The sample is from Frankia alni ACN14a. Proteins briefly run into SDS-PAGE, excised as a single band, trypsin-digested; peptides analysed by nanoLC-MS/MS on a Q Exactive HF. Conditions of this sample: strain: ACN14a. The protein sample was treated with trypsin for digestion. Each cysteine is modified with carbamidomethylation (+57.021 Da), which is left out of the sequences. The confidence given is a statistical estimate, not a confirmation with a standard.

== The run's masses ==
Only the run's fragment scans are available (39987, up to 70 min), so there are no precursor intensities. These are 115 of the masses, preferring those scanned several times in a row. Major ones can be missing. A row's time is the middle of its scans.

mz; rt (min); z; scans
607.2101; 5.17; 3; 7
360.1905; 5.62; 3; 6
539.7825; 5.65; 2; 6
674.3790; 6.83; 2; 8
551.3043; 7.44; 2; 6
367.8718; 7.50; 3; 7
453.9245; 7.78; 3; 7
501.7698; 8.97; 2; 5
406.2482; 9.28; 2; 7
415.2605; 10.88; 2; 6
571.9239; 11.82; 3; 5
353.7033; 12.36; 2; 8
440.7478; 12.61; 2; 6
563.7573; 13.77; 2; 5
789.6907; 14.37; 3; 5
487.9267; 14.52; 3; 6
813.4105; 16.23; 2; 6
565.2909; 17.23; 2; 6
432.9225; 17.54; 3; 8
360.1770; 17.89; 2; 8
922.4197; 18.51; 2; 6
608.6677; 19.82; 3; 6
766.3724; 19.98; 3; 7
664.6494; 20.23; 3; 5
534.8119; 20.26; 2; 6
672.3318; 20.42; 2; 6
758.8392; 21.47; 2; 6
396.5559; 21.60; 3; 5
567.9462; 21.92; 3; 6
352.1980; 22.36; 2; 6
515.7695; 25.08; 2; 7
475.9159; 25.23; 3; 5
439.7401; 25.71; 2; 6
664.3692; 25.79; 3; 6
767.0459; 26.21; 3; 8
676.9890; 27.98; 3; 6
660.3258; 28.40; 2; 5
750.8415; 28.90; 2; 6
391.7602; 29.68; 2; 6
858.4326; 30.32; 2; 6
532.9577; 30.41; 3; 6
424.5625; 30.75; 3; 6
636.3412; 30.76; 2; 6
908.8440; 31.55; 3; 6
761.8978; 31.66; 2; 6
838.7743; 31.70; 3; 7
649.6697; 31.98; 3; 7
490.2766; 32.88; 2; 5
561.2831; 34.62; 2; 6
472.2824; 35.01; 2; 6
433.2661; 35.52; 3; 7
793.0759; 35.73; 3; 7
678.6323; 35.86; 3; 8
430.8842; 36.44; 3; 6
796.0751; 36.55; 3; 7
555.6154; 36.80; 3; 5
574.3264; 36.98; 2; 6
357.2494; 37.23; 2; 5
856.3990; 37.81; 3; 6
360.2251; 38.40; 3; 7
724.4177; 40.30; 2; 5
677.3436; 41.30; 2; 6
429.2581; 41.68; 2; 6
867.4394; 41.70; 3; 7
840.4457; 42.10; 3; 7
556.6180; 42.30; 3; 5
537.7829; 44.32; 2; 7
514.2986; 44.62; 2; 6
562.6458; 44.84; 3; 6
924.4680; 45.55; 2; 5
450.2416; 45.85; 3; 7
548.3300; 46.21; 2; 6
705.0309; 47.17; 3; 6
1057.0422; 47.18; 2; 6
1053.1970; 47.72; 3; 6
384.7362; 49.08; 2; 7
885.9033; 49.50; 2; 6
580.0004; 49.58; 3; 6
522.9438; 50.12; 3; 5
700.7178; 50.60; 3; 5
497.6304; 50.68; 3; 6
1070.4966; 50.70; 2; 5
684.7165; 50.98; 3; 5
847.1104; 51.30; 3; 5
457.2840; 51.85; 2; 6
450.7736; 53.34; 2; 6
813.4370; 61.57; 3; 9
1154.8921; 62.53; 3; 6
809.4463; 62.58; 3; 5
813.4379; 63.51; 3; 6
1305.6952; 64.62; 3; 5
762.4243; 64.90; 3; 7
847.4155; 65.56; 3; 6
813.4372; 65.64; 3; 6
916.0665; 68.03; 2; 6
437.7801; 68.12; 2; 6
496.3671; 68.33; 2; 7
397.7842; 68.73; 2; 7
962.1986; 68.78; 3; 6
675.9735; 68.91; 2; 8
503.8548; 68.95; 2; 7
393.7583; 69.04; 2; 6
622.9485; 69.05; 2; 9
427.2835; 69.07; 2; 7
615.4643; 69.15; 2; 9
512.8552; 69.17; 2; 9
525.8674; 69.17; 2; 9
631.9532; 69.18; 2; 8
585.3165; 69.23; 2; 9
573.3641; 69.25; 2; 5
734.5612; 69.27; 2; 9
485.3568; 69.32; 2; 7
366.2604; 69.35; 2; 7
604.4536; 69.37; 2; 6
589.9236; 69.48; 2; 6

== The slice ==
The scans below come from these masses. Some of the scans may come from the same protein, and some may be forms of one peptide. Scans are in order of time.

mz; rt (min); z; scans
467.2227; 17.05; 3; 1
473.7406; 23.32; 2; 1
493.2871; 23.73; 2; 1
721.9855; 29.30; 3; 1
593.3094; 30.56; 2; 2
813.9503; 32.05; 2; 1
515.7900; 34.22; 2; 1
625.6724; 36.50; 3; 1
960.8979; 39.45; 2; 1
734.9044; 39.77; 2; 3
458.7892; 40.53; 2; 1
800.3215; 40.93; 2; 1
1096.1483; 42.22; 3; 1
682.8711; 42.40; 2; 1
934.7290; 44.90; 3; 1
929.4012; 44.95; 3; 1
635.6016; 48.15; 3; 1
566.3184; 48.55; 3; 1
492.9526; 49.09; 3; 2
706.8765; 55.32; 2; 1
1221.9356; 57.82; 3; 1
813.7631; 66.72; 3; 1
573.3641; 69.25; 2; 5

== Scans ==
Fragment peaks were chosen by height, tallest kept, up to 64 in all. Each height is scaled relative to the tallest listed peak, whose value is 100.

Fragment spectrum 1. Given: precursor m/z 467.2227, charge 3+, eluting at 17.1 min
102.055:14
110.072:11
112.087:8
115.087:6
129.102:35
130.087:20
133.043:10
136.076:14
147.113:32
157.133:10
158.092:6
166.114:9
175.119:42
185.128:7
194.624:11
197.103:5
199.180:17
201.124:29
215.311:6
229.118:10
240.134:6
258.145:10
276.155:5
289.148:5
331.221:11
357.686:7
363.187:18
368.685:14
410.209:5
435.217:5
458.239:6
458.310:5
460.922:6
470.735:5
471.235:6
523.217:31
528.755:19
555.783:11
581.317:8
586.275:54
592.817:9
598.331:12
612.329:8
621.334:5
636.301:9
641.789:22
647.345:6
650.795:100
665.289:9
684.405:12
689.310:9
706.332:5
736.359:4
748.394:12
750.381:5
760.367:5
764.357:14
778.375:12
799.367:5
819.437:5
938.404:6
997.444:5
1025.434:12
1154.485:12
Best candidate: VEDRTYICSEK (almost certain)
Protein: Phosphoenolpyruvate carboxykinase [GTP] (pckG, Q0RCJ7)
Interpreted peaks: {"y10 2+": 650.80, "y9 2+": 586.28, "y1-H2O": 129.10, "y1": 147.11, "y4": 523.22, "a2": 201.12, "y10-H2O 2+": 641.79, "y1-NH3": 130.09, "y3": 363.19, "imm(E)": 102.06, "b6": 764.36, "imm(Y)": 136.08, "b2": 229.12, "imm(C(cam))": 133.04, "y2-H2O": 258.15, "y5": 636.30, "imm(R-NH3)": 112.09, "y2": 276.16, "y6": 799.37, "a6": 736.36}

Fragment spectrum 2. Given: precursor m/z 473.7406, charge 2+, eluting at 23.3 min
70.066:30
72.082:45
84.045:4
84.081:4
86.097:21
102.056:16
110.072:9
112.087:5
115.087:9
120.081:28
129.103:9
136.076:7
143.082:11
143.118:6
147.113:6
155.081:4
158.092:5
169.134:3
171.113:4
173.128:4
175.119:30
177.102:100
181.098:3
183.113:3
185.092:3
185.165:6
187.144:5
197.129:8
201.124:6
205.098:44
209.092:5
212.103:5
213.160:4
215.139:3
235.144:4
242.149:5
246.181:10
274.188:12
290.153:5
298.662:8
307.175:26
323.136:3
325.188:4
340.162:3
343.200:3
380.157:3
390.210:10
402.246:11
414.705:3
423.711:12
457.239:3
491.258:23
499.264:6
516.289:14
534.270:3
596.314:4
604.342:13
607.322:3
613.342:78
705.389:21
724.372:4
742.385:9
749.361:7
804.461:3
Best candidate: GFEPNGAVR (almost certain)
Protein: Chromosome partitioning protein parA (parA, Q0RAP1)
Interpreted peaks: {"a2": 177.10, "y6": 613.34, "imm(V)": 72.08, "b2": 205.10, "imm(P)": 70.07, "y1": 175.12, "imm(F)": 120.08, "y6 2+": 307.18, "imm(E)": 102.06, "y5": 516.29, "y2": 274.19, "y4": 402.25, "y7": 742.39, "y6-NH3 2+": 298.66, "y5-NH3": 499.26, "internal AV-CO": 143.12, "y1-NH3": 158.09, "internal PN": 212.10, "imm(R-NH3)": 112.09, "imm(E-H2O)": 84.05, "y7-H2O": 724.37, "internal AV": 171.11, "y6-NH3": 596.31, "internal PNGA": 340.16}
Likely also present: AAVTLTGTGR (2+), giving b2 143.08, b3 242.15, b4 343.20, y4 390.21, y5 491.26, y6 604.34, y7 705.39, y8 804.46

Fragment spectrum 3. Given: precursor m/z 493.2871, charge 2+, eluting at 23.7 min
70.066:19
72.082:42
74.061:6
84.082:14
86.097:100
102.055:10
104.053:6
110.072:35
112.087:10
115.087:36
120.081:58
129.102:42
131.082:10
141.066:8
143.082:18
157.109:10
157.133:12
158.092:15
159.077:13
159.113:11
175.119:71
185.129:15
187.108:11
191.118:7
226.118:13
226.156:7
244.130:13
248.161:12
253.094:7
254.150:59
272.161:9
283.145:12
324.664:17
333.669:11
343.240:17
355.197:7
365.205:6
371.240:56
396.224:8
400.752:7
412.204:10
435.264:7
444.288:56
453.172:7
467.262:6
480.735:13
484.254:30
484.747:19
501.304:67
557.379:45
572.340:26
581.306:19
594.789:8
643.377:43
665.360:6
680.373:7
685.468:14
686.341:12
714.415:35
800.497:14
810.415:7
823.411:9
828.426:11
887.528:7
Best candidate: GTLAAAPGVTK (almost certain)
Protein: Integral membrane transport protein cation efflux family (FRAAL4543, Q0RH48)
Interpreted peaks: {"imm(L/I)": 86.10, "y5": 501.30, "b3-H2O": 254.15, "y7": 643.38, "y1-H2O": 129.10, "imm(V)": 72.08, "y8": 714.42, "y6": 572.34, "imm(P)": 70.07, "imm(K-NH3)": 84.08, "internal APG": 226.12, "b2": 159.08, "y2": 248.16, "a2": 131.08, "b3": 272.16, "b5-H2O": 396.22, "b2-H2O": 141.07, "internal PGVT": 355.20, "imm(T)": 74.06, "b6-H2O": 467.26}
Likely also present: VSDKLGVIR (2+), giving y1 175.12, b2 187.11, y5 557.38, y6 685.47, y7 800.50, y8 887.53

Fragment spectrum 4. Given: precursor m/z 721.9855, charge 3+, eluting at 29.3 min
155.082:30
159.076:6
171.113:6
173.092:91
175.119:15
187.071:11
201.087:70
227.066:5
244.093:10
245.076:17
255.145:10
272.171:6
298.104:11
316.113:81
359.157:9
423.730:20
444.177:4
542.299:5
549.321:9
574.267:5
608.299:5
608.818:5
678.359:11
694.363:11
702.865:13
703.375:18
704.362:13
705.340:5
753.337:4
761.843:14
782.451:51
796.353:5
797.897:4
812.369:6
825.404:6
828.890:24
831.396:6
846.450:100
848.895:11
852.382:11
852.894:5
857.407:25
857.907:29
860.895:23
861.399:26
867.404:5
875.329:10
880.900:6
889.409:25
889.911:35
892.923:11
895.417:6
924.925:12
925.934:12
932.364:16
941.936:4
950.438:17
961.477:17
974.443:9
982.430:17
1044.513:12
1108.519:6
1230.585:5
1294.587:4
Best candidate: AEDAGPTNNWM(ox)DPAEM(ox)RVK (almost certain)
Protein: Phosphoenolpyruvate carboxykinase [GTP] (pckG, Q0RCJ7)
Interpreted peaks: {"y7": 846.45, "a2": 173.09, "b3": 316.11, "b2": 201.09, "y7-CH4SO": 782.45, "y15 2+ M+1": 889.91, "internal GP": 155.08, "y15-CH4SO 2+ M+1": 857.91, "y14 2+ M+1": 861.40, "y15 2+": 889.41, "y15-CH4SO 2+": 857.41, "y14-CH4SO 2+": 828.89, "y14 2+": 860.90, "y7 2+": 423.73, "y17 2+": 982.43, "y17-CH4SO 2+": 950.44, "y8": 961.48, "internal ED": 245.08, "y12 2+": 761.84, "y9-CH4SO": 1044.51, "y16 2+": 924.93, "b3-H2O": 298.10, "y5": 678.36, "y16-CH4SO 2+": 892.92, "internal DA": 187.07, "y14-NH3 2+": 852.38, "internal DAG": 244.09, "y4": 549.32, "y15-NH3 2+": 880.90, "internal DA-CO": 159.08, "y9": 1108.52, "y13 2+": 812.37, "internal ED-H2O": 227.07, "y12-NH3 2+": 753.34, "b5": 444.18, "y10": 1294.59}

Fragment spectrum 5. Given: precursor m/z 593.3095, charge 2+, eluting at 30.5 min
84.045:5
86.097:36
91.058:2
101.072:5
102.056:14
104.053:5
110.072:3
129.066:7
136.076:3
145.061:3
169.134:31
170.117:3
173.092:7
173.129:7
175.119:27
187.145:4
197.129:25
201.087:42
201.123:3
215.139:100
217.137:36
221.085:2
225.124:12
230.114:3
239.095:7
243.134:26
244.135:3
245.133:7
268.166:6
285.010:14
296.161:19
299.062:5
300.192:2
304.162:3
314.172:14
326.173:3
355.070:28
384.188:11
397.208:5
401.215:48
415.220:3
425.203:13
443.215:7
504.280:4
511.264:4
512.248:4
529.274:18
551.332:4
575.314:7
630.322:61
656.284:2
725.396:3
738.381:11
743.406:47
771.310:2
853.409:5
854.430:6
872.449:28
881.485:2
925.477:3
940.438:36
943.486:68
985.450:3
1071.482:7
Best candidate: EIAELTQPER (almost certain)
Protein: Phosphoenolpyruvate carboxykinase [GTP] (pckG, Q0RCJ7)
Interpreted peaks: {"a2": 215.14, "y8": 943.49, "y5": 630.32, "y3": 401.22, "y6": 743.41, "internal AE": 201.09, "imm(L/I)": 86.10, "y7": 872.45, "y1": 175.12, "b2": 243.13, "b3-H2O": 296.16, "y4": 529.27, "a1": 102.06, "b3": 314.17, "b4-H2O": 425.20, "b2-H2O": 225.12, "y3-NH3": 384.19, "b4": 443.22, "internal AE-CO": 173.09, "imm(Q)": 101.07, "imm(E-H2O)": 84.05, "y4-NH3": 512.25, "y4-H2O": 511.26, "y6-H2O": 725.40, "y8-H2O": 925.48, "a4": 415.22, "internal TQ": 230.11, "y2": 304.16}
Likely also present: IMSDYATVER (2+), giving b2 245.13, y4 504.28, y5 575.31, y6 738.38, y7 853.41, y8 940.44, y9 1071.48

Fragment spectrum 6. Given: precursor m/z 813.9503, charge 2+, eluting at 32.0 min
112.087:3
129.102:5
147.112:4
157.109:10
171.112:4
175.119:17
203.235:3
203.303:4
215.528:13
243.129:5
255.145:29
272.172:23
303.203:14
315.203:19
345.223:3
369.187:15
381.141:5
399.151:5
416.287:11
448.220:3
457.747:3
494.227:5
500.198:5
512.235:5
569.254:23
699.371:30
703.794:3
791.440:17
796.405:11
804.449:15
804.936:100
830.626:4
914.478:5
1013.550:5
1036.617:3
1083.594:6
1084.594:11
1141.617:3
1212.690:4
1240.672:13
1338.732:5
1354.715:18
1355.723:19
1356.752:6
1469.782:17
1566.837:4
Best candidate: not identified
A peptide near this m/z would explain some peaks: RMLAAGTNVVAGVNPR (2+), giving y1 175.12, y2 272.17, b10 1013.55, y11 1083.59, b11 1084.59, b12 1141.62, y15 1469.78

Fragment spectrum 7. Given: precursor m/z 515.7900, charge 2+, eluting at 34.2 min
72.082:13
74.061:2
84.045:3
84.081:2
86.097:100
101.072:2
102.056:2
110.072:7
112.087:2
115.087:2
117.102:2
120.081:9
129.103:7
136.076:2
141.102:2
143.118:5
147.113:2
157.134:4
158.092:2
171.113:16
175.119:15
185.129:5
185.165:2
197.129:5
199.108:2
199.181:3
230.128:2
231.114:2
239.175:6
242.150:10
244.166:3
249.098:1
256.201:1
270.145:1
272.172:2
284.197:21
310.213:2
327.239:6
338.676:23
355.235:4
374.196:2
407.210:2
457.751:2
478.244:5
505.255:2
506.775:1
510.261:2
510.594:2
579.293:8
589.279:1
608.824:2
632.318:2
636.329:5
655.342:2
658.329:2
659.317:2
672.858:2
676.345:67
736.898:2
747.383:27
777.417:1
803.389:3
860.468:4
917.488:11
Best candidate: IGIAPTATMR (almost certain)
Protein: Integral membrane transport protein cation efflux family (FRAAL4543, Q0RH48)
Interpreted peaks: {"imm(L/I)": 86.10, "y6": 676.35, "y7": 747.38, "y6 2+": 338.68, "b3": 284.20, "b2": 171.11, "y1": 175.12, "y9": 917.49, "internal GIA": 242.15, "y5": 579.29, "a4": 327.24, "internal IA": 185.13, "a2": 143.12, "y4": 478.24, "internal IA-CO": 157.13, "y8": 860.47, "b4": 355.24, "y6-NH3": 659.32, "imm(R-NH3)": 112.09, "y1-NH3": 158.09, "internal PT": 199.11, "y7 2+": 374.20, "imm(T)": 74.06, "y3": 407.21, "y6-H2O": 658.33, "internal APT": 270.15, "a3": 256.20}

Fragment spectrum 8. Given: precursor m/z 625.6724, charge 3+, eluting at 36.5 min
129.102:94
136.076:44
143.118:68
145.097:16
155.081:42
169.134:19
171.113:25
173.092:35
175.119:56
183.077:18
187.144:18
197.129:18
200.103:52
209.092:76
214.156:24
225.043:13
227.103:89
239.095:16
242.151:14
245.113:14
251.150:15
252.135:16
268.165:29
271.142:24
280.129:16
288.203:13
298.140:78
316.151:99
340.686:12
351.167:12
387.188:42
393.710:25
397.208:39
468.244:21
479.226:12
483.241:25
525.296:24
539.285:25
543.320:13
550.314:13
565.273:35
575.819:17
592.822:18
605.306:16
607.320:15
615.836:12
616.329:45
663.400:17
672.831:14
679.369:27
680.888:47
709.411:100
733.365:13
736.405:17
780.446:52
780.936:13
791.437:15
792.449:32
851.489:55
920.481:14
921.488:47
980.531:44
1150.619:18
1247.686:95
Best candidate: (ac)-TTAAQIPGLEAAPTKHAR (almost certain)
Protein: Phosphoenolpyruvate carboxykinase [GTP] (pckG, Q0RCJ7)
Interpreted peaks: {"y6": 709.41, "b3": 316.15, "y12": 1247.69, "b2-H2O": 227.10, "b3-H2O": 298.14, "internal GL-CO": 143.12, "y1": 175.12, "y8": 851.49, "internal AQ": 200.10, "y7": 780.45, "y13 2+": 680.89, "y9": 980.53, "internal PG": 155.08, "b4": 387.19, "internal PGLE": 397.21, "internal TA": 173.09, "internal IPG": 268.17, "internal GL": 171.11, "internal PGLEAA": 539.29, "internal AAQ": 271.14, "internal QI-CO": 214.16, "internal PGLEA": 468.24, "y11 2+": 575.82, "y14-NH3 2+": 736.41, "internal TA-CO": 145.10, "b2": 245.11, "internal QI": 242.15, "y12-NH3 2+": 615.84}

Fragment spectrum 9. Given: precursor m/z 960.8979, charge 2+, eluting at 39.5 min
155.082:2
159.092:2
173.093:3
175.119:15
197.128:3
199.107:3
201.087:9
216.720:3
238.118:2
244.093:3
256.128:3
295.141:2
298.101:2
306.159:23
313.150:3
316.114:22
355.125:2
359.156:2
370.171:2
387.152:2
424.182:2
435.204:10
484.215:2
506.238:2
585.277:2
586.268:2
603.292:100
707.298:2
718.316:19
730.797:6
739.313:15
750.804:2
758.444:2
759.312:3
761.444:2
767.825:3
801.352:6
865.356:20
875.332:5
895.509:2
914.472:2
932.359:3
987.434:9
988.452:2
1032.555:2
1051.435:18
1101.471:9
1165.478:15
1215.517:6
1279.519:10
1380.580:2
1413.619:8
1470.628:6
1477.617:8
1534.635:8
Relative to scan 4, this peptide measures about 243.15 Da lighter. Shared peaks include scan 4's b2 and b3. Moved by the same mass: that scan's y4 to 306.16 (y2 here), y5 to 435.20 (y3 here), y7 to 603.29 (y5 here), y8 to 718.32 (y6 here), y9 to 865.36 (y7 here).
Best candidate: AEDAGPTNNWM(ox)DPAEMR (almost certain)
Protein: Phosphoenolpyruvate carboxykinase [GTP] (pckG, Q0RCJ7)
Interpreted peaks: {"y5": 603.29, "y2": 306.16, "b3": 316.11, "y7": 865.36, "y6": 718.32, "y8": 1051.44, "y1": 175.12, "y9": 1165.48, "y12 2+": 739.31, "y10": 1279.52, "y3": 435.20, "b2": 201.09, "y9-CH4SO": 1101.47, "y8-CH4SO": 987.43, "y12-CH4SO": 1413.62, "y13": 1534.64, "y12": 1477.62, "y7-CH4SO": 801.35, "y12-NH3 2+": 730.80, "y10-CH4SO": 1215.52, "y13-NH3 2+": 759.31, "internal PT": 199.11, "a2": 173.09, "internal PTN": 313.15, "y13 2+": 767.83, "internal DAG": 244.09, "internal GPT": 256.13, "y5-H2O": 585.28, "a4": 359.16, "y11": 1380.58, "y5-NH3": 586.27, "internal GP": 155.08, "b4": 387.15, "internal PTN-H2O": 295.14, "internal GPT-H2O": 238.12, "y4": 506.24, "b3-H2O": 298.10, "imm(W)": 159.09, "internal GPTN": 370.17}

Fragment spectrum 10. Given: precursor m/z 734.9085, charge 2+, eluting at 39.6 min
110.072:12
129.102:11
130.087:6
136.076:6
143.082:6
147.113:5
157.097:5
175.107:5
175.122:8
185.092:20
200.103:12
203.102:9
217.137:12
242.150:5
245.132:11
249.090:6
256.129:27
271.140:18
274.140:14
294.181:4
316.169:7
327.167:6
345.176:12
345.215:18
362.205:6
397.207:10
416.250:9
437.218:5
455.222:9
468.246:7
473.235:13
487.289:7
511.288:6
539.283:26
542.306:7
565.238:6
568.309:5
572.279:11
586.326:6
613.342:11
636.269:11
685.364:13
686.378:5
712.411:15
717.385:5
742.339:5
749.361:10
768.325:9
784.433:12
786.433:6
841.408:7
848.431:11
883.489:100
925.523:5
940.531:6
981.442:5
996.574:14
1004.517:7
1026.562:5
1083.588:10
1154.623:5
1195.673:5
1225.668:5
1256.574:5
Best candidate: TTAAQIPGLEAAPTK (highly likely)
Protein: Phosphoenolpyruvate carboxykinase [GTP] (pckG, Q0RCJ7)
Interpreted peaks: {"y9": 883.49, "b3-H2O": 256.13, "internal PGLEAA": 539.28, "b2-H2O": 185.09, "y3": 345.22, "internal AAQ": 271.14, "b3": 274.14, "y10": 996.57, "b5": 473.24, "internal AQ": 200.10, "b4": 345.18, "y1-H2O": 129.10, "internal PGLE": 397.21, "y4": 416.25, "b5-H2O": 455.22, "b2": 203.10, "y5": 487.29, "internal PGLEA": 468.25, "internal AA": 143.08, "y8": 786.43, "y1-NH3": 130.09, "b4-H2O": 327.17, "b6": 586.33, "y12": 1195.67, "b6-H2O": 568.31, "internal QI": 242.15, "y1": 147.11, "a2": 175.11}
Likely also present: MLAAGTNVVAGVNPR (2+), giving b2 245.13, b3 316.17, y5 542.31, y6 613.34, y7 712.41, y9 925.52, y11 1083.59, y12 1154.62, y13 1225.67

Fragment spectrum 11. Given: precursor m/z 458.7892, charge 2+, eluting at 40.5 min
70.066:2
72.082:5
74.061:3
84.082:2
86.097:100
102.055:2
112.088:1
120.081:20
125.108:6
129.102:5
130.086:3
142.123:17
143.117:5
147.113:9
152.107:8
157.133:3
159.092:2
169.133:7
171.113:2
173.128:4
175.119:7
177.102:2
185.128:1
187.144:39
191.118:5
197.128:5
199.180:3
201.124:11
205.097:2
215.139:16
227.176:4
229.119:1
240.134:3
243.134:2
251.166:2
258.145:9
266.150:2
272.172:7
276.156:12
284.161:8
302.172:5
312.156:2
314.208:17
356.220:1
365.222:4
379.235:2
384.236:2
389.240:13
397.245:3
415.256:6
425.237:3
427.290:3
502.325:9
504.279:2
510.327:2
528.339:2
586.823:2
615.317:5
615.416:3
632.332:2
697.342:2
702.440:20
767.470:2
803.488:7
Best candidate: LTSLLIEK (almost certain)
Protein: Phosphoenolpyruvate carboxykinase [GTP] (pckG, Q0RCJ7)
Interpreted peaks: {"imm(L/I)": 86.10, "a2": 187.14, "y6": 702.44, "internal SLL": 314.21, "b2": 215.14, "y3": 389.24, "y2": 276.16, "internal SL": 201.12, "y1": 147.11, "y4": 502.33, "y2-H2O": 258.15, "b3-H2O": 284.16, "y7": 803.49, "b4": 415.26, "b2-H2O": 197.13, "b3": 302.17, "y1-H2O": 129.10, "internal SL-CO": 173.13, "internal LL": 227.18, "y1-NH3": 130.09, "imm(T)": 74.06, "b4-H2O": 397.25, "internal SLLI": 427.29, "internal LL-CO": 199.18, "b5-H2O": 510.33, "internal IE": 243.13, "b5": 528.34, "imm(E)": 102.06, "imm(K-NH3)": 84.08, "internal LIE": 356.22}

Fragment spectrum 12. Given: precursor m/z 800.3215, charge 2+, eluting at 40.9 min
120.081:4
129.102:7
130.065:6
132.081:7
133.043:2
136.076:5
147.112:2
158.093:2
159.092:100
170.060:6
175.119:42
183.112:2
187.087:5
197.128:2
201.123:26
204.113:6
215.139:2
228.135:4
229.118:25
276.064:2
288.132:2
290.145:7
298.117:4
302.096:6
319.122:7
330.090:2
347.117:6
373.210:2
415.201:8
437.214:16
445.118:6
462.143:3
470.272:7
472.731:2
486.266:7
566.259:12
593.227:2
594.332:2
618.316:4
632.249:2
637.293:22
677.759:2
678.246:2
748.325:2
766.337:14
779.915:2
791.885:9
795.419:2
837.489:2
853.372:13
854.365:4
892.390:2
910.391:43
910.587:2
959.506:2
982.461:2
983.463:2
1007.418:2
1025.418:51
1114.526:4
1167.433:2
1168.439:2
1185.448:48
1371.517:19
Best candidate: VEWCDGSEAEFDR (almost certain)
Protein: Phosphoenolpyruvate carboxykinase [GTP] (pckG, Q0RCJ7)
Interpreted peaks: {"imm(W)": 159.09, "y9": 1025.42, "y10": 1185.45, "y8": 910.39, "y1": 175.12, "a2": 201.12, "b2": 229.12, "y5": 637.29, "y11": 1371.52, "y3": 437.21, "y6": 766.34, "y7": 853.37, "y4": 566.26, "b3": 415.20, "y2": 290.15, "internal WC-CO": 319.12, "internal WC": 347.12, "imm(F)": 120.08, "internal WCD": 462.14, "y10-H2O M+1": 1168.44, "y1-NH3": 158.09, "imm(C(cam))": 133.04, "y11-NH3 2+": 677.76, "y10-H2O": 1167.43, "y10 2+": 593.23, "internal CD": 276.06, "y6-H2O": 748.33}

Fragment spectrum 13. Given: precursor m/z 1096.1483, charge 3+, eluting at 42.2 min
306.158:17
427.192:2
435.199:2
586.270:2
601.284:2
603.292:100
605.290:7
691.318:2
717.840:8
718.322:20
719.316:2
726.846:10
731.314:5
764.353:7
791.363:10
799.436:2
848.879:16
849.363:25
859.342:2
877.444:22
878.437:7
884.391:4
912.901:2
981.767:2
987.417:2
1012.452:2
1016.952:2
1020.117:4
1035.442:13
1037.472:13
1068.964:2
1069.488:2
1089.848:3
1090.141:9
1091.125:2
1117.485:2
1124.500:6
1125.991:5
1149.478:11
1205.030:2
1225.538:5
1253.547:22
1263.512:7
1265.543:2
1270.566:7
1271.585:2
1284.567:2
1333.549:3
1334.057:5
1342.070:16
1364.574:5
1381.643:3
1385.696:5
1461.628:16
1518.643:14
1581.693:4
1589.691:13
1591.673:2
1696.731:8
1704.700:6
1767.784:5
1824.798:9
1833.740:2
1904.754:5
Best candidate: VEDRTYICSEKAEDAGPTNNWMDPAEMR picked at isotope +1 (almost certain)
Protein: Phosphoenolpyruvate carboxykinase [GTP] (pckG, Q0RCJ7)
Interpreted peaks: {"y5": 603.29, "y7": 849.36, "b10": 1253.55, "b7": 877.44, "y6": 718.32, "y2": 306.16, "y12": 1461.63, "b23 2+": 1342.07, "b14 2+": 848.88, "y13": 1518.64, "y14": 1589.69, "b8": 1037.47, "y8": 1035.44, "y9": 1149.48, "b13 2+": 791.36, "b12 2+": 726.85, "precursor-NH3 3+": 1090.14, "b16": 1824.80, "b14": 1696.73, "b12-H2O 2+": 717.84, "y10": 1263.51, "b6": 764.35, "y15": 1704.70, "b9": 1124.50, "y12 2+": 731.31, "b15": 1767.78, "b20 2+": 1125.99, "y23-H2O 2+": 1334.06, "y17": 1904.75, "y11": 1364.57, "b13": 1581.69, "b15 2+": 884.39, "b23-NH3 2+": 1333.55, "b11": 1381.64, "y18 2+": 1016.95, "b22 2+": 1284.57, "b19 2+": 1068.96, "y16": 1833.74, "b5": 601.28, "internal PTNN": 427.19, "b16 2+": 912.90, "b20-NH3 2+": 1117.49, "y3": 435.20, "b11 2+": 691.32, "y5-NH3": 586.27}

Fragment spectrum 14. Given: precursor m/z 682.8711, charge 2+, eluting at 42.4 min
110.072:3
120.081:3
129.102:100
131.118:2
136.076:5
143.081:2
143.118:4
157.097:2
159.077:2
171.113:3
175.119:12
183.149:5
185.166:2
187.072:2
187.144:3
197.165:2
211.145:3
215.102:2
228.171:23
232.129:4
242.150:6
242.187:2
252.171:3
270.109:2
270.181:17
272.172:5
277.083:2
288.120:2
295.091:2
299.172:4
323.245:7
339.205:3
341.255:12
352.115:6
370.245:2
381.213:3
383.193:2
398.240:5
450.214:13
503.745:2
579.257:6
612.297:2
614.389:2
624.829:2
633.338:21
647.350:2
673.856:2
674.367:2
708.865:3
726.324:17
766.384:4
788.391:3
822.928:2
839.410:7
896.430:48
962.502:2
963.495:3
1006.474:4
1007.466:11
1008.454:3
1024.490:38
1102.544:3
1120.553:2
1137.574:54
Best candidate: VKLQGLFEGSMR (almost certain)
Protein: Phosphoenolpyruvate carboxykinase [GTP] (pckG, Q0RCJ7)
Interpreted peaks: {"y10": 1137.57, "y8": 896.43, "y9": 1024.49, "b2": 228.17, "y11 2+": 633.34, "y6": 726.32, "y4": 450.21, "b3": 341.26, "y1": 175.12, "y9-NH3": 1007.47, "y7": 839.41, "b3-H2O": 323.25, "internal LQ": 242.15, "y5": 579.26, "internal GL-CO": 143.12, "y9-H2O": 1006.47, "internal LQG": 299.17, "imm(F)": 120.08, "b2-NH3": 211.15, "internal GL": 171.11, "internal EG": 187.07, "y10-NH3": 1120.55, "y9-H2O 2+": 503.75, "y11-NH3 2+": 624.83, "internal KLQ": 370.25, "internal KL": 242.19, "internal EG-CO": 159.08}

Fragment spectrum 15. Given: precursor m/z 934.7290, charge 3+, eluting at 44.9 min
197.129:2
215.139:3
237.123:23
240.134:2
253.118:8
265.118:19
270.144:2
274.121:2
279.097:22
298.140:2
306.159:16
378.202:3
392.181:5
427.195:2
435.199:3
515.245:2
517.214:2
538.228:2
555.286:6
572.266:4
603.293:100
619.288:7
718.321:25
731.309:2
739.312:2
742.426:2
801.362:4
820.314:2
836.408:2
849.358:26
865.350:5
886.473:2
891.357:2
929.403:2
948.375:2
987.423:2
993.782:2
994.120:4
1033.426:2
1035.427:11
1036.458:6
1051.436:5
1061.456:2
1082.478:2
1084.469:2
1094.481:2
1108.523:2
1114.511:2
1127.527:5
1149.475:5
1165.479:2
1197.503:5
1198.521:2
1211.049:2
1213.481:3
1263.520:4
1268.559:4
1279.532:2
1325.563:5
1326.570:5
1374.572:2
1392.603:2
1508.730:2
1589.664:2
Compared with scan 9, this peptide measures about 881.38 Da heavier. Recurring here: that scan's y3, y5, y6, y7, y8, y9, y10 and y12 2+. Moved by the same mass: that scan's b2 to 1082.48 (b9 here), b3 to 1197.50 (b10 here), b4 to 1268.56 (b11 here).
Best candidate: TYICSEKAEDAGPTNNWM(ox)DPAEMR (almost certain)
Protein: Phosphoenolpyruvate carboxykinase [GTP] (pckG, Q0RCJ7)
Interpreted peaks: {"y5": 603.29, "y6": 718.32, "a2": 237.12, "b2": 265.12, "y2": 306.16, "y8": 1051.44, "y7": 865.35, "b10": 1197.50, "b12 M+1": 1326.57, "b12": 1325.56, "b11": 1268.56, "b3": 378.20, "y3": 435.20, "b9": 1082.48, "y9": 1165.48, "y8-H2O": 1033.43, "internal PAE": 298.14, "internal IC": 274.12, "y10": 1279.53, "y8-H2O 2+": 517.21, "b4": 538.23, "internal PTNN": 427.20, "y12 2+": 739.31}

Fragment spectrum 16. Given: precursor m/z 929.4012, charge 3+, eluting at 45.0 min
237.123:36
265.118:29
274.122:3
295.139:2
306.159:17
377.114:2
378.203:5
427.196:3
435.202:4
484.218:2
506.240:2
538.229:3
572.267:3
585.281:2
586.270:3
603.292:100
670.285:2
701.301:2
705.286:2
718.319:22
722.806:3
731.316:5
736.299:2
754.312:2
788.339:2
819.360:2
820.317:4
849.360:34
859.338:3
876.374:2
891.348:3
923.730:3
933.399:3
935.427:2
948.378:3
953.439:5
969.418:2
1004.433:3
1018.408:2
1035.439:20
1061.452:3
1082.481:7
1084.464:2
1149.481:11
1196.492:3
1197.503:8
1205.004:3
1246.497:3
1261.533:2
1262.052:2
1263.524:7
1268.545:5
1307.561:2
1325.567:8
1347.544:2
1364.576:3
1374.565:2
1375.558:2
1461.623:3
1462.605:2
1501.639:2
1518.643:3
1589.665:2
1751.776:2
Compared with scan 15, the neutral mass is about 15.98 Da lighter. The peaks in common include that scan's b9, b10, b11, b12, y2, y3, y5 and y6. Moved by the same mass, divided by the ion's charge: scan 15's y7 to 849.36, y8 to 1035.44, y9 to 1149.48, y10 to 1263.52, y12 2+ to 731.32.
Best candidate: TYICSEKAEDAGPTNNWMDPAEMR (almost certain)
Protein: Phosphoenolpyruvate carboxykinase [GTP] (pckG, Q0RCJ7)
Interpreted peaks: {"y5": 603.29, "a2": 237.12, "y7": 849.36, "b2": 265.12, "y6": 718.32, "y8": 1035.44, "y2": 306.16, "y9": 1149.48, "b12": 1325.57, "b10": 1197.50, "y10": 1263.52, "b9": 1082.48, "b3": 378.20, "b11": 1268.55, "y12 2+": 731.32, "b8": 953.44, "y3": 435.20, "y11": 1364.58, "y5-NH3": 586.27, "y12": 1461.62, "y21-NH3 2+": 1196.49, "y10-NH3": 1246.50, "y13": 1518.64, "y12-NH3 2+": 722.81, "internal IC": 274.12, "internal PTNN": 427.20, "b4": 538.23, "precursor-NH3 3+": 923.73, "y21 2+": 1205.00, "internal CSE": 377.11, "y22 2+": 1261.53, "b16 2+": 876.37, "y4": 506.24, "b17 2+": 969.42, "y11-NH3": 1347.54, "b12-H2O": 1307.56, "b6": 754.31, "b6-H2O": 736.30, "b15 2+": 819.36, "y5-H2O": 585.28, "b8-H2O": 935.43, "y8-NH3": 1018.41}

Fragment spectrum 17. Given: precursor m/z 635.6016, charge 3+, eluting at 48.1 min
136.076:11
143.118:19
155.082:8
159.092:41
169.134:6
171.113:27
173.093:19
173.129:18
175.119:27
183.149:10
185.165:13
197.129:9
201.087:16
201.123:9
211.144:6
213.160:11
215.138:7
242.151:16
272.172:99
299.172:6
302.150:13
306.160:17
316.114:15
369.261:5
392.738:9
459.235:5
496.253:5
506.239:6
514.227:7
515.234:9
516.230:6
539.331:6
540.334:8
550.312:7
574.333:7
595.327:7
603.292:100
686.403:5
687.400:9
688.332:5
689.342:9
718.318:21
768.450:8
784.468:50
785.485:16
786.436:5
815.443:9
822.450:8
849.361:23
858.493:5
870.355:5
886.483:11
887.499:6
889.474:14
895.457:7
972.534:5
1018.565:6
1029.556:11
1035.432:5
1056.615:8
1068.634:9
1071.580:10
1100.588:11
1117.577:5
Compared with scan 9, this peptide measures about 16.00 Da lighter. Shared peaks include that scan's b2, b3, y1, y2, y4, y5 and y6. Shifted by that mass: that scan's y7 to 849.36, y8 to 1035.43.
Best candidate: AEDAGPTNNWMDPAEMR (almost certain)
Protein: Phosphoenolpyruvate carboxykinase [GTP] (pckG, Q0RCJ7)
Interpreted peaks: {"y5": 603.29, "imm(W)": 159.09, "y1": 175.12, "y7": 849.36, "y6": 718.32, "a2": 173.09, "y2": 306.16, "b2": 201.09, "b3": 316.11, "y5 2+": 302.15, "y4": 506.24, "b9": 870.36, "y8": 1035.43}

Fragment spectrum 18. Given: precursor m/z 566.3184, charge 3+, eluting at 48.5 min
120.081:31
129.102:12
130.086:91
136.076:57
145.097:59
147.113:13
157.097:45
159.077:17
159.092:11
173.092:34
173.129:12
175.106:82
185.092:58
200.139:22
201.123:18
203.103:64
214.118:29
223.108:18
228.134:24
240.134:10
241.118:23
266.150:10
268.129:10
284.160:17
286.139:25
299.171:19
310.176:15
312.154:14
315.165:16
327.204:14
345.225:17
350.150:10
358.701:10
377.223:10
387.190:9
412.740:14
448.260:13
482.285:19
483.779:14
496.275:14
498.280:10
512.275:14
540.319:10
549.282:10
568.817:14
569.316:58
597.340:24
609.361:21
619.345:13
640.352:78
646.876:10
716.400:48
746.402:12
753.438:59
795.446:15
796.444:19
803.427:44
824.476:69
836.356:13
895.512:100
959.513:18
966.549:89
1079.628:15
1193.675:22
Best candidate: TTTTVNLAAALASHGIR (almost certain)
Protein: Chromosome partitioning protein parA (parA, Q0RAP1)
Interpreted peaks: {"y9": 895.51, "y10": 966.55, "a2": 175.11, "y6": 640.35, "y8": 824.48, "b2": 203.10, "y7": 753.44, "y5": 569.32, "b2-H2O": 185.09, "internal VN": 214.12, "b3-H2O": 286.14, "y12 2+": 597.34, "internal NL": 228.13, "y12": 1193.68, "internal NL-CO": 200.14, "y4": 482.29, "internal NLA": 299.17, "internal TV": 201.12, "y3": 345.23, "internal AS": 159.08, "internal TVN": 315.17, "y11": 1079.63, "y8 2+": 412.74, "internal VNL": 327.20, "y10 2+": 483.78, "y9 2+": 448.26, "internal TV-CO": 173.13, "y13 2+": 646.88, "y11 2+": 540.32, "y7 2+": 377.22, "b4-H2O": 387.19}

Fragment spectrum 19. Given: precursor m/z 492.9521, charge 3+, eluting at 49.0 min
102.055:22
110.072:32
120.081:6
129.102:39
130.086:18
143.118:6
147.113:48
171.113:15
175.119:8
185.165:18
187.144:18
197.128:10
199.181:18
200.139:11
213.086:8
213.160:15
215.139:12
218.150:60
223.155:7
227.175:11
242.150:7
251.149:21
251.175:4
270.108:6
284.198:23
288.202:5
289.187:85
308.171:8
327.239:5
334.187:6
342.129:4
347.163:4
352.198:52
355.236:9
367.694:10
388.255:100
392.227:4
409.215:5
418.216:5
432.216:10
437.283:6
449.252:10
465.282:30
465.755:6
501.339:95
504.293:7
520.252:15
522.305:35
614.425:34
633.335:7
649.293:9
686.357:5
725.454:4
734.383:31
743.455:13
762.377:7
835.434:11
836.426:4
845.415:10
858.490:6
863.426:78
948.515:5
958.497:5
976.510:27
Best candidate: TLHLGPDELLVAAK (almost certain)
Protein: Integral membrane transport protein cation efflux family (FRAAL4543, Q0RH48)
Interpreted peaks: {"y4": 388.26, "y5": 501.34, "y3": 289.19, "b8": 863.43, "y2": 218.15, "b3": 352.20, "y1": 147.11, "y1-H2O": 129.10, "b5": 522.31, "y6": 614.43, "imm(H)": 110.07, "b7": 734.38, "b4": 465.28, "b9": 976.51, "internal LVA": 284.20, "imm(E)": 102.06, "internal LH": 251.15, "y1-NH3": 130.09, "a2": 187.14, "internal LV-CO": 185.17, "internal LL-CO": 199.18, "internal LV": 213.16, "internal LG": 171.11, "b2": 215.14, "a8": 835.43, "y2-H2O": 200.14, "internal LL": 227.18, "b7 2+": 367.69, "b2-H2O": 197.13, "b8-H2O": 845.42, "b8 2+": 432.22, "internal LVAA": 355.24, "internal PD": 213.09, "internal HLG": 308.17, "b5-H2O": 504.29, "internal VAA": 242.15, "internal LH-CO": 223.16, "internal GPD": 270.11, "internal LG-CO": 143.12, "y8": 858.49, "b3-H2O": 334.19, "b9-H2O": 958.50, "a9": 948.52, "y7-H2O": 725.45, "internal PDE": 342.13, "y5 2+": 251.18}

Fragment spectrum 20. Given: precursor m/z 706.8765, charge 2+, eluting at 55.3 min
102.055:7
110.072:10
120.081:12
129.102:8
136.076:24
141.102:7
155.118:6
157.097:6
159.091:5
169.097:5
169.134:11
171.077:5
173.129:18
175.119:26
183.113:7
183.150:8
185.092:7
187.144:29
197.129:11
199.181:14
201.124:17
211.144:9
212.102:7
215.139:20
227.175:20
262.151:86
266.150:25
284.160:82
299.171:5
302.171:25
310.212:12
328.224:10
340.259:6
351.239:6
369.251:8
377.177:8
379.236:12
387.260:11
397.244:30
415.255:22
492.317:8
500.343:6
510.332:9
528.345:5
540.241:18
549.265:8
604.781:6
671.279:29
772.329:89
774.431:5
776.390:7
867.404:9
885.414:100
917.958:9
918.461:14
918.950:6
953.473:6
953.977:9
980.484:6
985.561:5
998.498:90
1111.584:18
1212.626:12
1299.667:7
Best candidate: LSTILLTMYDSR (almost certain)
Protein: Chromosome partitioning protein parA (parA, Q0RAP1)
Interpreted peaks: {"y7": 885.41, "y8": 998.50, "y6": 772.33, "y2": 262.15, "b3-H2O": 284.16, "b4-H2O": 397.24, "internal TI-CO": 187.14, "y5": 671.28, "y1": 175.12, "b3": 302.17, "imm(Y)": 136.08, "b4": 415.26, "internal IL": 227.18, "internal TI": 215.14, "y9": 1111.58, "y4": 540.24, "a2": 173.13, "b2": 201.12, "internal IL-CO": 199.18, "internal TIL-H2O": 310.21, "y10": 1212.63, "internal TI-H2O": 197.13, "a4": 387.26, "internal TIL": 328.22, "y7-H2O": 867.40, "b5-H2O": 510.33, "y3": 377.18, "b2-H2O": 183.11, "y11": 1299.67, "y8-H2O": 980.48, "internal ILL": 340.26, "a5": 500.34, "b5": 528.35}

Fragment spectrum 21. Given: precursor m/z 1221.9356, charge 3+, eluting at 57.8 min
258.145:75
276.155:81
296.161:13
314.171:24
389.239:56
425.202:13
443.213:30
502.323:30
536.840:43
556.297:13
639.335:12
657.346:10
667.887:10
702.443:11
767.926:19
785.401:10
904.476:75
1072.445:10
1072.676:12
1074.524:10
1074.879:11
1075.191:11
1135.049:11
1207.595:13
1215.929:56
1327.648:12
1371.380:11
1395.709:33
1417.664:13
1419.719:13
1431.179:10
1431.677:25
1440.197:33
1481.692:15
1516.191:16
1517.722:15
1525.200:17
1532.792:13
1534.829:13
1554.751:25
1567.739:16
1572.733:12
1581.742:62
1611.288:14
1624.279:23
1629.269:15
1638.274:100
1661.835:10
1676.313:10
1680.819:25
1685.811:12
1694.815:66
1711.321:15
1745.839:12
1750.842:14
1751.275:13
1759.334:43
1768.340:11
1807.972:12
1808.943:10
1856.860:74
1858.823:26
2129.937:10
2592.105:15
Against scan 11, this peptide measures about 2747.22 Da heavier. Shared peaks include scan 11's y2, y3, y4 and y6.
Best candidate: EIAELTQPERVEWCDGSEAEFDRLTSLLIEK (almost certain)
Protein: Phosphoenolpyruvate carboxykinase [GTP] (pckG, Q0RCJ7)
Interpreted peaks: {"b28 2+": 1638.27, "y2": 276.16, "y16 2+": 904.48, "y2-H2O": 258.15, "b15": 1856.86, "b29 2+": 1694.82, "b27 2+": 1581.74, "y3": 389.24, "precursor-H2O 3+": 1215.93, "y9 2+": 536.84, "b30 2+": 1759.33, "b12": 1395.71, "y24 2+": 1440.20, "y4": 502.32, "b4": 443.21, "y24-NH3 2+": 1431.68, "y26 2+": 1554.75, "b3": 314.17, "y13 2+": 767.93, "b26 2+": 1525.20, "b26-H2O 2+": 1516.19, "y29 2+": 1711.32, "b25 2+": 1481.69, "b22": 2592.11, "b28-H2O 2+": 1629.27, "b30-NH3 2+": 1750.84, "y27 2+": 1611.29, "y13": 1534.83, "b5": 556.30, "b3-H2O": 296.16, "b4-H2O": 425.20, "b6-H2O": 639.34, "b27-H2O 2+": 1572.73, "y16": 1807.97, "y9": 1072.68, "b29-H2O 2+": 1685.81, "y19 2+": 1135.05, "y6": 702.44, "y11 2+": 667.89, "b24 2+": 1431.18, "b6": 657.35, "b7": 785.40, "b18": 2129.94}

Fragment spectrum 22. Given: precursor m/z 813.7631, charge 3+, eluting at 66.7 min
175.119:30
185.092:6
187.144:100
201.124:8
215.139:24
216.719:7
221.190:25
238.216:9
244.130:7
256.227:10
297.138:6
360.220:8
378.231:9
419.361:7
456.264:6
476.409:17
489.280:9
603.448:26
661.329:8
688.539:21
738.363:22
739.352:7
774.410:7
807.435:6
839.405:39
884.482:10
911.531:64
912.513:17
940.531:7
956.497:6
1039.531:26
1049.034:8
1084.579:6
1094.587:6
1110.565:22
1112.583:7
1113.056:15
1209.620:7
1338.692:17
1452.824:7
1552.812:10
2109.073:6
Best candidate: unidentified
A peptide near this m/z would explain some peaks: TIGGETLTLTLEVAQHIGDNTVR (3+), giving y1 175.12, b2 215.14, y4 489.28, y6 661.33, y7 774.41, y9 1039.53, y10 1110.57, y14 1552.81

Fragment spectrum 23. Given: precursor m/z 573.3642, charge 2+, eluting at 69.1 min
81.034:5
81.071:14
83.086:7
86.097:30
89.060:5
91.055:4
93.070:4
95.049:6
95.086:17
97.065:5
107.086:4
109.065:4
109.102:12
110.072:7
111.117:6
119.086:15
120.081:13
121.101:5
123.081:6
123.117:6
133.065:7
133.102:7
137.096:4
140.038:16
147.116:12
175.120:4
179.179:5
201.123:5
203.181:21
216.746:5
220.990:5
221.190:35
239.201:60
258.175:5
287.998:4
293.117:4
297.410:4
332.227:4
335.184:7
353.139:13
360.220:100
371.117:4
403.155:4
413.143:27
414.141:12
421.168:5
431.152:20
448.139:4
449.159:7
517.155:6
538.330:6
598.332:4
Best candidate: unidentified

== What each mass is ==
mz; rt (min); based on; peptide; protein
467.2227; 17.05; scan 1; VEDRTYICSEK; pckG
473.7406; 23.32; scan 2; GFEPNGAVR; parA
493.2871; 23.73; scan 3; GTLAAAPGVTK; Integral membrane transport protein cation efflux family (Q0RH48)
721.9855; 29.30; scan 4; AEDAGPTNNWM(ox)DPAEM(ox)RVK; pckG
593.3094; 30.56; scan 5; EIAELTQPER; pckG
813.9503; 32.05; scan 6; unassigned; -
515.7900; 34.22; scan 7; IGIAPTATMR; Integral membrane transport protein cation efflux family (Q0RH48)
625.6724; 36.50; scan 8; (ac)-TTAAQIPGLEAAPTKHAR; pckG
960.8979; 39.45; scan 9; AEDAGPTNNWM(ox)DPAEMR; pckG
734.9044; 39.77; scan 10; TTAAQIPGLEAAPTK; pckG
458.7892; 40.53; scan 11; LTSLLIEK; pckG
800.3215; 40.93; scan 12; VEWCDGSEAEFDR; pckG
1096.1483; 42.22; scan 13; VEDRTYICSEKAEDAGPTNNWMDPAEMR picked at isotope +1; pckG
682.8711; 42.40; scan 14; VKLQGLFEGSMR; pckG
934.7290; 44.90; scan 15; TYICSEKAEDAGPTNNWM(ox)DPAEMR; pckG
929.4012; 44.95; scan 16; TYICSEKAEDAGPTNNWMDPAEMR; pckG
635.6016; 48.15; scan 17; AEDAGPTNNWMDPAEMR; pckG
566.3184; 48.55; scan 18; TTTTVNLAAALASHGIR; parA
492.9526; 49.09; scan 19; TLHLGPDELLVAAK; Integral membrane transport protein cation efflux family (Q0RH48)
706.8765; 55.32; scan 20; LSTILLTMYDSR; parA
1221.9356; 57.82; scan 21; EIAELTQPERVEWCDGSEAEFDRLTSLLIEK; pckG
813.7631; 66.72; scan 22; unassigned; -
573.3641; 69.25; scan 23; unassigned; -

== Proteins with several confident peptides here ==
- Scans 1, 4, 5, 8, 9, 10, 11, 12, 13, 14, 15, 16, 17 and 21: 12 peptides of Phosphoenolpyruvate carboxykinase [GTP] (pckG, Q0RCJ7). These scans cover residues 2-19, 26-56 and 83-122 of its 607 residues.
- Scans 2, 18 and 20: 3 peptides of Chromosome partitioning protein parA (parA, Q0RAP1). These scans cover residues 4-20, 166-177 and 241-249 of its 249 residues.
- Scans 3, 7 and 19: 3 peptides of Integral membrane transport protein cation efflux family (FRAAL4543, Q0RH48). These scans cover residues 232-242 and 248-271 of its 320 residues.